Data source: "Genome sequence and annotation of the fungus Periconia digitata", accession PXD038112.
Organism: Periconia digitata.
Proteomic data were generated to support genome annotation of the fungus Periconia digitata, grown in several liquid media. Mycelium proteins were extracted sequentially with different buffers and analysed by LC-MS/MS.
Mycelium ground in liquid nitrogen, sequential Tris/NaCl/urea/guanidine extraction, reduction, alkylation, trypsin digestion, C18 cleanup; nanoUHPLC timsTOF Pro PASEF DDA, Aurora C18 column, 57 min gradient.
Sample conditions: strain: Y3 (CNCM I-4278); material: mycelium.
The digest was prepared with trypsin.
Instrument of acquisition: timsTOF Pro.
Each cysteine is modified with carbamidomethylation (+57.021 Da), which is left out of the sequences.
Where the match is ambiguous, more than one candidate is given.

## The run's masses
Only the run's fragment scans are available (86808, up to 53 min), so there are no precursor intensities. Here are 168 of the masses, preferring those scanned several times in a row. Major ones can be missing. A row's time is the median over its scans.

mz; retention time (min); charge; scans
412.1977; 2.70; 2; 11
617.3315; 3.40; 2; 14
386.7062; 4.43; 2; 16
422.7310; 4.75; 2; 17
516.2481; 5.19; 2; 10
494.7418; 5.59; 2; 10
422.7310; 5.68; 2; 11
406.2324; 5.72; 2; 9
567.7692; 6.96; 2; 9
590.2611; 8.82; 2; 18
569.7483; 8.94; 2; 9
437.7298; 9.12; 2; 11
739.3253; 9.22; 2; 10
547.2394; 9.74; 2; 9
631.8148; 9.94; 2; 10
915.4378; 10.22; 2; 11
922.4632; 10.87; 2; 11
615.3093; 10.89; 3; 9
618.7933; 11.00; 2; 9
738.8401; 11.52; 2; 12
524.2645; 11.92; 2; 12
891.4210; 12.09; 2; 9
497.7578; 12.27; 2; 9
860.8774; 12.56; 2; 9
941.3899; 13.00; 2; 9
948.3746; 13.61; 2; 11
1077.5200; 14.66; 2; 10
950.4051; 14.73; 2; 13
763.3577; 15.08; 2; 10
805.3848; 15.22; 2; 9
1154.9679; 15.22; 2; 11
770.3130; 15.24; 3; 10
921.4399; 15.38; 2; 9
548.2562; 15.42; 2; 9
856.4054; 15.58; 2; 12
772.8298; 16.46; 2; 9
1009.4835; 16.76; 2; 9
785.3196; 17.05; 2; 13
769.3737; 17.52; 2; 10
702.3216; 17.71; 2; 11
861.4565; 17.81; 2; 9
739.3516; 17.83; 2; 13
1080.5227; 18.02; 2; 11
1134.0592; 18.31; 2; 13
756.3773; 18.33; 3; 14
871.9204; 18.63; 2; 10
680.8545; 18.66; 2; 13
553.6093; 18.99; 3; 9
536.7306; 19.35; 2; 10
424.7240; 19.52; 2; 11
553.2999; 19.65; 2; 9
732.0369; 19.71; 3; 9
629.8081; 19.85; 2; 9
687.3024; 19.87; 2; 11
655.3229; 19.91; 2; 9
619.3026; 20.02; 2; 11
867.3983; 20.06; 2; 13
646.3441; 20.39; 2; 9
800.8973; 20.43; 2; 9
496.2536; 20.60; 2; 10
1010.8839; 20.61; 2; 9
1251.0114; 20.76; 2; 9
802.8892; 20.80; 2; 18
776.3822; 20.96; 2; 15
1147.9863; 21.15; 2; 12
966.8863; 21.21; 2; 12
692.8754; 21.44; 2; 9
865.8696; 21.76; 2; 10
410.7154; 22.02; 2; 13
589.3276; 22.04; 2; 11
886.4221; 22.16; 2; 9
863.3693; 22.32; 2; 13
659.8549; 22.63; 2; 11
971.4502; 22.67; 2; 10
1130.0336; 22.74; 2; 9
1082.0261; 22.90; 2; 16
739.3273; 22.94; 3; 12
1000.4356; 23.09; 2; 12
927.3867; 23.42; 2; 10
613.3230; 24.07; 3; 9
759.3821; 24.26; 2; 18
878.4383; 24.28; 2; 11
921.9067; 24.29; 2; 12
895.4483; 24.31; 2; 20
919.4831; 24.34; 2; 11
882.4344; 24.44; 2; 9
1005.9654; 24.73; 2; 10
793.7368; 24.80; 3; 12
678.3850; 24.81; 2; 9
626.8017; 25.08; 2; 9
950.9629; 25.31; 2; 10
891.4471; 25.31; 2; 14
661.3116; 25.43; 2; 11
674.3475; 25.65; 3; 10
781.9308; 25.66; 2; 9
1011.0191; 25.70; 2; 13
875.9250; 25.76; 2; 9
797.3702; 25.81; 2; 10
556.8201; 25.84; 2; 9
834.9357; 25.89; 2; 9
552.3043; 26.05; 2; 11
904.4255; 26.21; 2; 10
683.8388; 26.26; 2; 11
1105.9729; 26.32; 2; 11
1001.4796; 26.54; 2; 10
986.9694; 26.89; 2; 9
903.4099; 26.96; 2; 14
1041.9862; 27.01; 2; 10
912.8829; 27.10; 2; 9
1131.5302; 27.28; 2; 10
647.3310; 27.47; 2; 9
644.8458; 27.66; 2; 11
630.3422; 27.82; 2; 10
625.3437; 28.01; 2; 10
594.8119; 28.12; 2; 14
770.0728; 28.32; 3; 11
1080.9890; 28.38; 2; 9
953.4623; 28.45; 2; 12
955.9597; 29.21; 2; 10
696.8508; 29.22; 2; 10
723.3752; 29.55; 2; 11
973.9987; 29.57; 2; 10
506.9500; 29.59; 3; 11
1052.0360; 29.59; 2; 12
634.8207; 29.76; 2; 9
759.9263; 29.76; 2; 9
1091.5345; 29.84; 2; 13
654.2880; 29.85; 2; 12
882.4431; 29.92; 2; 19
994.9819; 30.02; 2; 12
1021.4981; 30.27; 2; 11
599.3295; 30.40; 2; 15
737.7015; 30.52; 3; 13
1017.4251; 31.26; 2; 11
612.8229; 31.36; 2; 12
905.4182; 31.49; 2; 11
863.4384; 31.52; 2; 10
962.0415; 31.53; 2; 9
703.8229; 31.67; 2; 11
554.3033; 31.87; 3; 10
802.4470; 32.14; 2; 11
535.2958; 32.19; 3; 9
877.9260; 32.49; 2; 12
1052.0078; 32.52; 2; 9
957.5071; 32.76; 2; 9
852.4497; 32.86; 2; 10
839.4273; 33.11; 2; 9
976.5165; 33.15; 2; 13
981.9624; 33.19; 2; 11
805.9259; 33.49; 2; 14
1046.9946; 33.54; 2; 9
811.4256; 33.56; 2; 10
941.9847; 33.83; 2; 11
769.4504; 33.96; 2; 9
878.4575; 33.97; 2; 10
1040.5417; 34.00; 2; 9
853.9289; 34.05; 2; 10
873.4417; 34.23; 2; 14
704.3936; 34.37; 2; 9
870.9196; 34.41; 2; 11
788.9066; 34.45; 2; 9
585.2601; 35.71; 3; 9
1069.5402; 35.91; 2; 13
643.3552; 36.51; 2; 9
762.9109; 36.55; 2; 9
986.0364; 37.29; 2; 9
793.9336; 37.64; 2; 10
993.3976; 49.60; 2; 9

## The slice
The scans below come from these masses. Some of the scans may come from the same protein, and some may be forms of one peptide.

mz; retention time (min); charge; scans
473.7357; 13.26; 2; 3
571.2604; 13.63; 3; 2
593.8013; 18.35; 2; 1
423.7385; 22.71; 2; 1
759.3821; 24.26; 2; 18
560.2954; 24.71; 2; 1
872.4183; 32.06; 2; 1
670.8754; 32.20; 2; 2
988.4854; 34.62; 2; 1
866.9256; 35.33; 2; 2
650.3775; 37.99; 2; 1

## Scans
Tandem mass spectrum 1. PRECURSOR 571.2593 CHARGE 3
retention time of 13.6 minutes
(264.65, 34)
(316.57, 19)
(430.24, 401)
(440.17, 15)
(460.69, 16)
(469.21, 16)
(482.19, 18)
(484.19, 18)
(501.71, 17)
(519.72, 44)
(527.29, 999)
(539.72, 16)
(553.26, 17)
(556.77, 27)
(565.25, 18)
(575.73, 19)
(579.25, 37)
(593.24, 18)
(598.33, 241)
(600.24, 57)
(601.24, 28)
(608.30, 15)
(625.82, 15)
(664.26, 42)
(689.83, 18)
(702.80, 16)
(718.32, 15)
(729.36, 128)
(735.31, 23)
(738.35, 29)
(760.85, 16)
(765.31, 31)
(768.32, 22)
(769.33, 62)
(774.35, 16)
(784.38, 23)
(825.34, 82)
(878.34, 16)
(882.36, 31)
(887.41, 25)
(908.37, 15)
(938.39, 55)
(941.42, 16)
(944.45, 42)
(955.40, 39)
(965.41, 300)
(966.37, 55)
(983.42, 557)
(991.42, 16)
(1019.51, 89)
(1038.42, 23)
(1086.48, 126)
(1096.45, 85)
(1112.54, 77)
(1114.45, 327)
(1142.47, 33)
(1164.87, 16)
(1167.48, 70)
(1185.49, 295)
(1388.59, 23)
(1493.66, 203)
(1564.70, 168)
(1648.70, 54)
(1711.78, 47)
Rank 1: FADEHPAGGTMAPPASR
Conf.: very high
Matched peaks:
- y(4), 430.24
- y(5), 527.29
- y(12)++, 556.77
- precursor-H2O+++, 565.25
- b(12)++, 593.24
- y(6), 598.33
- b(5), 600.24
- y(14)++, 689.83
- y(7), 729.36
- b(7), 768.32
- b(16)++, 769.33
- y(16)-NH3++, 774.35
- b(8), 825.34
- b(9), 882.36
- y(10), 944.45
- b(10)-H2O, 965.41
- b(10), 983.42
- b(11)-H2O, 1096.45
- y(12), 1112.54
- b(11), 1114.45
- b(12)-H2O, 1167.48
- b(12), 1185.49
- y(15), 1493.66
- y(16), 1564.70
- precursor, 1711.78

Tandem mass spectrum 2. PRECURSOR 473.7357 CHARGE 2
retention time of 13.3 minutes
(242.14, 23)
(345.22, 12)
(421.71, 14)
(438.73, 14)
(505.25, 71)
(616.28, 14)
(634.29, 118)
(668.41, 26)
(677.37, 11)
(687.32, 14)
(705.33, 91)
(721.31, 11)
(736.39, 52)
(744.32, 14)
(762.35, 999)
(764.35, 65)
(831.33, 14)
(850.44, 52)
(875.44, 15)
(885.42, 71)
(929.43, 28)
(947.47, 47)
Rank 1: AIGAECIGR
Conf.: very high
Matched peaks:
- y(3), 345.22
- y(4), 505.25
- y(5)-H2O, 616.28
- y(5), 634.29
- y(6)-H2O, 687.32
- y(6), 705.33
- y(7), 762.35
- y(8), 875.44

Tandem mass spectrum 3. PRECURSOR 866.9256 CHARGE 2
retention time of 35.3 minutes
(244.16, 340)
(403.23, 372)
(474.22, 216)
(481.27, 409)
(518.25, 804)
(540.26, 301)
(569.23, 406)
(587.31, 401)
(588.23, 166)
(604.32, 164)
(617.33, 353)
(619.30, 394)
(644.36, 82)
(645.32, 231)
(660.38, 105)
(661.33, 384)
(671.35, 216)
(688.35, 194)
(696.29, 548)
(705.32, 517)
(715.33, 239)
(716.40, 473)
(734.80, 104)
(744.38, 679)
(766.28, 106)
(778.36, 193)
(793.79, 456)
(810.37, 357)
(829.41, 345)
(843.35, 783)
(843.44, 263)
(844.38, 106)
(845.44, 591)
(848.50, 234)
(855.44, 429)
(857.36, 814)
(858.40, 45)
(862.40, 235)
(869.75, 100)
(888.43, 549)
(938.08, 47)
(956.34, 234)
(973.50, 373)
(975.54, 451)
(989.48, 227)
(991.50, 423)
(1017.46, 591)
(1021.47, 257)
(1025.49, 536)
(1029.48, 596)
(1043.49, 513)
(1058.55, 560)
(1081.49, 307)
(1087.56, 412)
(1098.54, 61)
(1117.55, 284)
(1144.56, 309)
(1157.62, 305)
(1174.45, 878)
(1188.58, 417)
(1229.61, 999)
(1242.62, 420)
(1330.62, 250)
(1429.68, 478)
Rank 1: IDQFIVELETAPDDK
Conf.: high
Matched peaks:
- y(4), 474.22
- b(5), 617.33
- b(6), 716.40
- b(7), 845.44
- y(8), 888.43
- y(9), 1017.46
- b(9), 1087.56
- y(10)-H2O, 1098.54
- y(11), 1229.61
- b(11)-NH3, 1242.62

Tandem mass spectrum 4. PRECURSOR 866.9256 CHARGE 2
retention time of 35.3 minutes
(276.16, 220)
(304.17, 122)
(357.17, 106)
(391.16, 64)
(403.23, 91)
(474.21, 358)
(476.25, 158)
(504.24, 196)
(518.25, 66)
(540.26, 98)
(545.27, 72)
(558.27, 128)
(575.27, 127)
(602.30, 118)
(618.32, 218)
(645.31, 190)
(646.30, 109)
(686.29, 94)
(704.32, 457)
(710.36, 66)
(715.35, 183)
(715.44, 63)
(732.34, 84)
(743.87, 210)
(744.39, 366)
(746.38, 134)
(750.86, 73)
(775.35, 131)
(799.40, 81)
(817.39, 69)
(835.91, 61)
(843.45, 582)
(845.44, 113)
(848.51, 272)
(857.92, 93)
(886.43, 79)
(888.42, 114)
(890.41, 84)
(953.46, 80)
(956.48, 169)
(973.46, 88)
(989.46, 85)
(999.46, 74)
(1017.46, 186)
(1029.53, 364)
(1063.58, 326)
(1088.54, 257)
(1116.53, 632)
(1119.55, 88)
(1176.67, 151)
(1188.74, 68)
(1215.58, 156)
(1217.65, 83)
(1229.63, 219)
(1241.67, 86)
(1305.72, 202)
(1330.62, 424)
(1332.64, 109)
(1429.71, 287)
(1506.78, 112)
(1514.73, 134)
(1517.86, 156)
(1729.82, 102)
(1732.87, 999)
The same precursor as scan 3 and at about the same time. Shared peaks include scan 3's b(7), y(4), y(8), y(9) and y(11).
Rank 1: IDQFIVELETAPDDK
Conf.: very high
Matched peaks:
- b(3), 357.17
- int. DQF, 391.16
- y(4), 474.21
- b(4), 504.24
- y(6), 646.30
- y(13)-H2O++, 743.87
- y(7), 775.35
- b(7), 845.44
- precursor-H2O++, 857.92
- y(8), 888.42
- y(9)-H2O, 999.46
- y(9), 1017.46
- y(10), 1116.53
- y(11), 1229.63

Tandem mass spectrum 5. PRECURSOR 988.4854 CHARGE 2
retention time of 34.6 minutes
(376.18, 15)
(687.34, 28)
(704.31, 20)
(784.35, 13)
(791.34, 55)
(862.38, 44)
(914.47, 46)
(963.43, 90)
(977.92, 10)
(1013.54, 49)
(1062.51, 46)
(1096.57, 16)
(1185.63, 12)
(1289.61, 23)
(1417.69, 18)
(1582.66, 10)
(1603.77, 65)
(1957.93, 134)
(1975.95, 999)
Rank 1: ASTLWQNLVTASQAEDNK
Conf.: very high
Matched peaks:
- y(3), 376.18
- b(6), 687.34
- y(6), 704.31
- b(7)-NH3, 784.35
- y(7), 791.34
- y(8), 862.38
- b(8), 914.47
- y(9), 963.43
- b(9), 1013.54
- y(10), 1062.51
- b(10)-H2O, 1096.57
- b(11), 1185.63
- y(12), 1289.61
- y(13), 1417.69
- y(14), 1603.77
- precursor, 1975.95

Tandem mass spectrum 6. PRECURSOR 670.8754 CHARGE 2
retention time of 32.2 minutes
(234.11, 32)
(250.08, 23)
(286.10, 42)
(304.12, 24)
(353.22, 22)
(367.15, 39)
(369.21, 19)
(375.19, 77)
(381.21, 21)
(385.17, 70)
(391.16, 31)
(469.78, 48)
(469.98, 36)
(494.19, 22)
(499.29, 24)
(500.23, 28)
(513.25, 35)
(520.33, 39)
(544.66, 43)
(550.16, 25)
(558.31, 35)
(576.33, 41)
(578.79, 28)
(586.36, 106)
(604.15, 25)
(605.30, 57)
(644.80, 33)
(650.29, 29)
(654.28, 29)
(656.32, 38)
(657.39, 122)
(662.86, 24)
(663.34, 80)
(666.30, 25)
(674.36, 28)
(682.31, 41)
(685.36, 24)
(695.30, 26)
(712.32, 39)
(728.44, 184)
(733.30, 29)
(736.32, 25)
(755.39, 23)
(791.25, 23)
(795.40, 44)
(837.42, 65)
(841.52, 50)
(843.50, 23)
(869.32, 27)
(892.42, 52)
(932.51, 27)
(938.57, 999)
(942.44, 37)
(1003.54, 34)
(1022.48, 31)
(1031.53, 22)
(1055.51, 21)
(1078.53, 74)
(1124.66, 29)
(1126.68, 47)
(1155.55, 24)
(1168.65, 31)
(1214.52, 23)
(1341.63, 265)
Rank 1: SESVPLAAAVALGR
Conf.: high
Matched peaks:
- b(3)-H2O, 286.10
- b(3), 304.12
- b(4)-H2O, 385.17
- y(10)++, 469.78
- b(5), 500.23
- y(6), 586.36
- y(7), 657.39
- y(8), 728.44
- b(8), 755.39
- y(9), 841.52
- y(10), 938.57
- y(12), 1124.66

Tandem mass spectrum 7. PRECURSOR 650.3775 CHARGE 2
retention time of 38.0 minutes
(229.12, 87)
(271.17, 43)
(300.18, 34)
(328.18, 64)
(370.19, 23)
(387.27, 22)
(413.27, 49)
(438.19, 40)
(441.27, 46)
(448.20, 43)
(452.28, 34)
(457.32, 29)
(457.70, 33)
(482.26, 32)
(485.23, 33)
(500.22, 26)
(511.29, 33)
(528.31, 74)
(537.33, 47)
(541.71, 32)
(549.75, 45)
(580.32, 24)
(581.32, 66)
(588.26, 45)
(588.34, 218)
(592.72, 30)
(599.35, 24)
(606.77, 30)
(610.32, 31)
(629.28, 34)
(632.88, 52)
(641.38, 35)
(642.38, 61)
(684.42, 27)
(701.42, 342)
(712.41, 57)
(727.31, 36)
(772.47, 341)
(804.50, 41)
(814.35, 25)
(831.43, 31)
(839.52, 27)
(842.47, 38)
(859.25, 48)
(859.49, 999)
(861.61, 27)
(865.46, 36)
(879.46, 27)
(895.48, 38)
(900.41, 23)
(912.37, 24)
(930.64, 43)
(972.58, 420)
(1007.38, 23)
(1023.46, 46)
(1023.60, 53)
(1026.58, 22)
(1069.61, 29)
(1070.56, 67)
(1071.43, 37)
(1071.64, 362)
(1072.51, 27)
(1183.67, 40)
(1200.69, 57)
Rank 1: VEVLSALSNLVR
Conf.: very high
Matched peaks:
- b(2), 229.12
- a(3), 300.18
- b(3), 328.18
- y(3), 387.27
- a(4), 413.27
- b(4), 441.27
- b(5), 528.31
- b(6)-H2O, 581.32
- y(5), 588.34
- b(6), 599.35
- precursor-H2O++, 641.38
- a(7), 684.42
- y(6), 701.42
- b(7), 712.41
- y(7), 772.47
- y(8)-NH3, 842.47
- y(8), 859.49
- b(9)-H2O, 895.48
- y(9), 972.58
- b(10), 1026.58
- y(10), 1071.64
- y(11)-NH3, 1183.67
- y(11), 1200.69

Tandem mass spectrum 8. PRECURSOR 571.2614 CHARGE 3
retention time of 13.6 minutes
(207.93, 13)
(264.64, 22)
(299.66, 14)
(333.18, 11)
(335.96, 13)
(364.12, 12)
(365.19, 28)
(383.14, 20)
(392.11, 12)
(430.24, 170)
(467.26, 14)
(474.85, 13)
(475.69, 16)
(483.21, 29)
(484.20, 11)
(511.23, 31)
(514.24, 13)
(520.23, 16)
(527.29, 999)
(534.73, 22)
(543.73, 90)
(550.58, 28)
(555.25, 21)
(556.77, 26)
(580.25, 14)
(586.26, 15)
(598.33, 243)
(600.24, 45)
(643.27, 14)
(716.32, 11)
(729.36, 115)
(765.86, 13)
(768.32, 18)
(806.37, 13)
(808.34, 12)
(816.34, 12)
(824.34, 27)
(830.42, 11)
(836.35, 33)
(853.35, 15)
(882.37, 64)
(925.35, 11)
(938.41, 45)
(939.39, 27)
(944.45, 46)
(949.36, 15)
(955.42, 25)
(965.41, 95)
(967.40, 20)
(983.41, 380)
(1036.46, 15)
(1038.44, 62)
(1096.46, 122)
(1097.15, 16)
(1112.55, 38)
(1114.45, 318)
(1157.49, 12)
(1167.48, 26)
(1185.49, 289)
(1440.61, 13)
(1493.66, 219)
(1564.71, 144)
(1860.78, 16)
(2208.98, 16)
The same precursor as scan 1 and at about the same time. Shared peaks include that scan's y(5), y(6), y(7), y(10), y(12), y(12)++, y(15) and y(16).
Rank 1: FADEHPAGGTMAPPASR
Conf.: very high
Matched peaks:
- y(6)++, 299.66
- y(3), 333.18
- y(7)++, 365.19
- y(4), 430.24
- b(10)-H2O++, 483.21
- y(5), 527.29
- y(12)++, 556.77
- y(6), 598.33
- b(5), 600.24
- y(7), 729.36
- b(7), 768.32
- y(8), 830.42
- b(9), 882.37
- y(10), 944.45
- a(10), 955.42
- b(10)-H2O, 965.41
- b(10), 983.41
- y(12), 1112.55
- b(11), 1114.45
- b(12)-H2O, 1167.48
- b(12), 1185.49
- y(15), 1493.66
- y(16), 1564.71

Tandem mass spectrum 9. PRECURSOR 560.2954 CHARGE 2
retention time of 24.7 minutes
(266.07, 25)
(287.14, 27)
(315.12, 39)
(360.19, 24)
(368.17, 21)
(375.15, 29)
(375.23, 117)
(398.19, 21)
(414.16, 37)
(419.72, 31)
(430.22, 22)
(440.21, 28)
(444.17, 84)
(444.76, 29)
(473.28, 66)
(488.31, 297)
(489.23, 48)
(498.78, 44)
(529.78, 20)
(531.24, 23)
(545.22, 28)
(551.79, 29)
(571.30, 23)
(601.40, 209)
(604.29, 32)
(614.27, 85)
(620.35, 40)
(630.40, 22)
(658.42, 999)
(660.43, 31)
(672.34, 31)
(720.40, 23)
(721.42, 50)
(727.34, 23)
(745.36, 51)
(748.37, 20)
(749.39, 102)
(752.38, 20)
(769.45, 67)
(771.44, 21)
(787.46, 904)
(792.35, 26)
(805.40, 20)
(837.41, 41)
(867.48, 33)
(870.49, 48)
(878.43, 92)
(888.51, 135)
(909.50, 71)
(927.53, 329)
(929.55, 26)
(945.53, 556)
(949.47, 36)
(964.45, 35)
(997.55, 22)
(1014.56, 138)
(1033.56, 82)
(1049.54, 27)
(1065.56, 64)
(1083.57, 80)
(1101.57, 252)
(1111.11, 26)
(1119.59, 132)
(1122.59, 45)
Rank 1: SSGTEGLISLR
Conf.: very high
Matched peaks:
- b(4)-H2O, 315.12
- int. SGTE, 375.15
- y(3), 375.23
- b(5)-H2O, 444.17
- y(8)++, 444.76
- y(4), 488.31
- precursor-NH3++, 551.79
- y(5), 601.40
- b(7)-H2O, 614.27
- y(6), 658.42
- b(8), 745.36
- y(7)-H2O, 769.45
- y(7), 787.46
- y(8)-H2O, 870.49
- y(8), 888.51
- y(9)-H2O, 927.53
- y(9), 945.53
- y(10)-H2O, 1014.56
- precursor, 1119.59

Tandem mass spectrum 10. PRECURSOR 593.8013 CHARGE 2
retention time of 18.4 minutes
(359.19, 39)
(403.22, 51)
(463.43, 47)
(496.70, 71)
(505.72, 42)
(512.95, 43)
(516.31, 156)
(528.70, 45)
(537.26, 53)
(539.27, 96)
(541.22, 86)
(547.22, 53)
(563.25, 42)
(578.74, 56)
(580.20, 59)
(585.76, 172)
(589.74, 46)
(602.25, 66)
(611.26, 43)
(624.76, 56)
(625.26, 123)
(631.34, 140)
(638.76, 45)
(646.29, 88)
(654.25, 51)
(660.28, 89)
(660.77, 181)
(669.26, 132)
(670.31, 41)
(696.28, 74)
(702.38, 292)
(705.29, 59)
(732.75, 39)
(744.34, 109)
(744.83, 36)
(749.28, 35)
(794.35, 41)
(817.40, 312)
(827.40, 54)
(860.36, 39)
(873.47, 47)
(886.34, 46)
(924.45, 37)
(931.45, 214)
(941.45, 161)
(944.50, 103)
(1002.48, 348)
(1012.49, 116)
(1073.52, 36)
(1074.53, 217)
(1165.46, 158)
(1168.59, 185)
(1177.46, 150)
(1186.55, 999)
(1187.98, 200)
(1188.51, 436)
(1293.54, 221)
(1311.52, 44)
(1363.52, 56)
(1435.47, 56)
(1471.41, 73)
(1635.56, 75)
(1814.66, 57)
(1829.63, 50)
Rank 1: IAANDADLEVR
Conf.: very high
Matched peaks:
- y(4), 516.31
- y(10)++, 537.26
- y(5), 631.34
- y(6), 702.38
- y(7), 817.40
- y(8), 931.45
- y(9), 1002.48
- b(10), 1012.49
- y(10), 1073.52

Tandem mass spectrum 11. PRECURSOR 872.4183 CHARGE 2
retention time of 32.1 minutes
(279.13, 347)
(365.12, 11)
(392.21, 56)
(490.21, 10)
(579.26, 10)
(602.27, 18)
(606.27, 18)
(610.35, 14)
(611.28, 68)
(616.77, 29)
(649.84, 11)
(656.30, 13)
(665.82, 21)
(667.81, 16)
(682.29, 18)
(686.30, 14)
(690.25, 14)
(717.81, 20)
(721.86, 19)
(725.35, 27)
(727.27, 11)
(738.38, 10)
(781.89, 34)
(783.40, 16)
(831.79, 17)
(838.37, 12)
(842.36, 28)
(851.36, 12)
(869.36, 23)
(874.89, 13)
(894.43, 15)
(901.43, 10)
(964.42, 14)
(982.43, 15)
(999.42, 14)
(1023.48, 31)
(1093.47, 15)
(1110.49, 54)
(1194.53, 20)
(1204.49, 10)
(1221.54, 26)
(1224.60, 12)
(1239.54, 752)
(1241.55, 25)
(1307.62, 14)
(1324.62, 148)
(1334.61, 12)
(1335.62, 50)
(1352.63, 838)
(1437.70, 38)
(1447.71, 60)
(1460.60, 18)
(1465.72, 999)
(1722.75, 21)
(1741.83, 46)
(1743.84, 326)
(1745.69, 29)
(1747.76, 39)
Rank 1: EILQHDGTESEIIPY
Conf.: very high
Matched peaks:
- y(2), 279.13
- y(3), 392.21
- b(11)-H2O++, 611.28
- b(12)-H2O++, 667.81
- y(12)-NH3++, 686.30
- b(14)++, 781.89
- b(8), 894.43
- b(9), 1023.48
- b(10)-NH3, 1093.47
- b(10), 1110.49
- b(11)-H2O, 1221.54
- b(11), 1239.54
- a(12), 1324.62
- b(12)-H2O, 1334.61
- b(12)-NH3, 1335.62
- b(12), 1352.63
- b(13)-H2O, 1447.71
- b(13), 1465.72
- precursor, 1743.84

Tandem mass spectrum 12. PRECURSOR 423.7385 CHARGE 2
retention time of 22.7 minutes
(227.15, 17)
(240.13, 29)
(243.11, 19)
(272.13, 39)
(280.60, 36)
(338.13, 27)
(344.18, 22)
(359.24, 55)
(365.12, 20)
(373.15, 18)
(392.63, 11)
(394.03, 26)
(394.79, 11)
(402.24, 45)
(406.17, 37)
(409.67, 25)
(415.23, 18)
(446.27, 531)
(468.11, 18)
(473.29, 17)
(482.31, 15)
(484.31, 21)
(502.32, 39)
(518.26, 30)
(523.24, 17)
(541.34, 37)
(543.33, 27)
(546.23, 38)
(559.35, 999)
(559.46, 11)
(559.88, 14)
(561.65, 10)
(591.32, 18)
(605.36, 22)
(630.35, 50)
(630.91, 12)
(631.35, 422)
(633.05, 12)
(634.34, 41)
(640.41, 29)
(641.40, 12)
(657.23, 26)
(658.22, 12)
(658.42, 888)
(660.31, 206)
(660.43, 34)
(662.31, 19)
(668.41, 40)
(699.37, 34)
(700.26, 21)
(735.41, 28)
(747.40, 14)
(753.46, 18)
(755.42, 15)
Rank 1: GMVISALR
Conf.: low
Matched peaks:
- y(3), 359.24
- precursor-NH3++, 415.23
- y(4), 446.27
- y(5)-H2O, 541.34
- y(5), 559.35
- y(6)-H2O, 640.41
- y(6)-NH3, 641.40
- y(6), 658.42

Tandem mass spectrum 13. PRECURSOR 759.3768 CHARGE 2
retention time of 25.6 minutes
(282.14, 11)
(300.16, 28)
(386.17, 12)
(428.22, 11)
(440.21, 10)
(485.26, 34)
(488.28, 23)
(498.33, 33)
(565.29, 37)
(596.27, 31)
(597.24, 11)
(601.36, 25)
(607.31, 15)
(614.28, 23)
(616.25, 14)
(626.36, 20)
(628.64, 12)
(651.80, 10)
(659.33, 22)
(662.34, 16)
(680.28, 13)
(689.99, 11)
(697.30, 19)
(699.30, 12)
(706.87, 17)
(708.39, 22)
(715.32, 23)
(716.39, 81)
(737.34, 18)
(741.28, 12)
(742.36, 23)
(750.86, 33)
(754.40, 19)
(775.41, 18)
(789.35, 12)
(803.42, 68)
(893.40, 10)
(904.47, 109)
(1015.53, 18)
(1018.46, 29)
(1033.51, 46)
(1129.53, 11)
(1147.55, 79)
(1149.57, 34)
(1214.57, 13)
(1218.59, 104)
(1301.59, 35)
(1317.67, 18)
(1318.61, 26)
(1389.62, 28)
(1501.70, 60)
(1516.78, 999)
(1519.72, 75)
Rank 1: EAVANETSDLAELR
Conf.: very high
Matched peaks:
- b(3), 300.16
- y(4), 488.28
- y(10)-H2O++, 565.29
- b(6)-H2O, 596.27
- b(6)-NH3, 597.24
- y(5), 601.36
- b(6), 614.28
- y(12)++, 659.33
- b(7)-H2O, 697.30
- b(7), 715.32
- y(6), 716.39
- precursor-NH3++, 750.86
- y(7), 803.42
- y(8), 904.47
- y(9), 1033.51
- y(10)-H2O, 1129.53
- y(10), 1147.55
- y(11), 1218.59
- y(12), 1317.67

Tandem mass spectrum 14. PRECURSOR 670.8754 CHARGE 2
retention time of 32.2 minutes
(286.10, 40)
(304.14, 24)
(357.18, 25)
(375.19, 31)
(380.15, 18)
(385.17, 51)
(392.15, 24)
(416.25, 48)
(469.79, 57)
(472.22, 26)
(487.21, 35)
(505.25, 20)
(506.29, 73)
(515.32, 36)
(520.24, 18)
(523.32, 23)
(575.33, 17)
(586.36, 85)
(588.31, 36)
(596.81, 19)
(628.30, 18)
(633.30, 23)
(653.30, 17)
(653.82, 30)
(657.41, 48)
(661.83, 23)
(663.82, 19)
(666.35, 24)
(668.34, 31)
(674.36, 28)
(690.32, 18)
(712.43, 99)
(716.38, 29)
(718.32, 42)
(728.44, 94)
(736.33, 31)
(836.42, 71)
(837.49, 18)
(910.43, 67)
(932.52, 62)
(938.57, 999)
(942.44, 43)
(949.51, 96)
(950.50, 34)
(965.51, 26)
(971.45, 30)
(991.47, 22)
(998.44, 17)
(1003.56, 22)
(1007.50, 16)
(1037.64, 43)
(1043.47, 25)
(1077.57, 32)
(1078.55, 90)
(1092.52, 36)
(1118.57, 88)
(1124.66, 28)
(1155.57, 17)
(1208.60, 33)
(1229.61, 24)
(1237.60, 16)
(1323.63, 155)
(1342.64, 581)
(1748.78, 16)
Same precursor as scan 6 and at about the same time. Shared peaks include scan 6's y(6), y(7), y(8), y(10), y(10)++ and y(12).
Rank 1: SESVPLAAAVALGR
Conf.: very high
Matched peaks:
- b(3)-H2O, 286.10
- b(4)-H2O, 385.17
- y(4), 416.25
- y(10)++, 469.79
- y(5), 515.32
- int. PLAAAV, 523.32
- y(6), 586.36
- y(7), 657.41
- b(7)-H2O, 666.35
- y(8), 728.44
- y(10), 938.57
- y(11), 1037.64
- y(12), 1124.66

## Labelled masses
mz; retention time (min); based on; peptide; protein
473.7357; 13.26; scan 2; AIGAECIGR; TATA-binding protein interacting (TIP20) domain-containing protein (A0A9W4UUV6)
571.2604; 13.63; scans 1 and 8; FADEHPAGGTMAPPASR; TATA-binding protein interacting (TIP20) domain-containing protein (A0A9W4UUV6)
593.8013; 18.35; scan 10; IAANDADLEVR; TATA-binding protein interacting (TIP20) domain-containing protein (A0A9W4UUV6)
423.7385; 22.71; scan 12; GMVISALR (uncertain); TATA-binding protein interacting (TIP20) domain-containing protein (A0A9W4UUV6), if the peptide is right
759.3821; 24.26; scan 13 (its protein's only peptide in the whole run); EAVANETSDLAELR; Cobalamin-independent methionine synthase MetE C-terminal/archaeal domain-containing protein (A0A9W4UQW3) (rests on one peptide)
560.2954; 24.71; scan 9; SSGTEGLISLR; TATA-binding protein interacting (TIP20) domain-containing protein (A0A9W4UUV6)
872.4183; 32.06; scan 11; EILQHDGTESEIIPY; TATA-binding protein interacting (TIP20) domain-containing protein (A0A9W4UUV6)
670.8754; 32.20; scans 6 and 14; SESVPLAAAVALGR; TATA-binding protein interacting (TIP20) domain-containing protein (A0A9W4UUV6)
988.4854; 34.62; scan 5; ASTLWQNLVTASQAEDNK; TATA-binding protein interacting (TIP20) domain-containing protein (A0A9W4UUV6)
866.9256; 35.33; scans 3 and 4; IDQFIVELETAPDDK; TATA-binding protein interacting (TIP20) domain-containing protein (A0A9W4UUV6)
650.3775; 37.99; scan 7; VEVLSALSNLVR; TATA-binding protein interacting (TIP20) domain-containing protein (A0A9W4UUV6)

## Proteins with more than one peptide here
- Scans 1, 2, 3, 4, 5, 6, 7, 8, 9, 10, 11 and 14: 9 peptides of TATA-binding protein interacting (TIP20) domain-containing protein (PDIGIT_LOCUS14355, A0A9W4UUV6). These scans cover residues 454-465, 476-492, 692-702, 716-726, 928-942, 977-990 and 1023-1064 of its 1342 residues. Scan 12 may belong here too.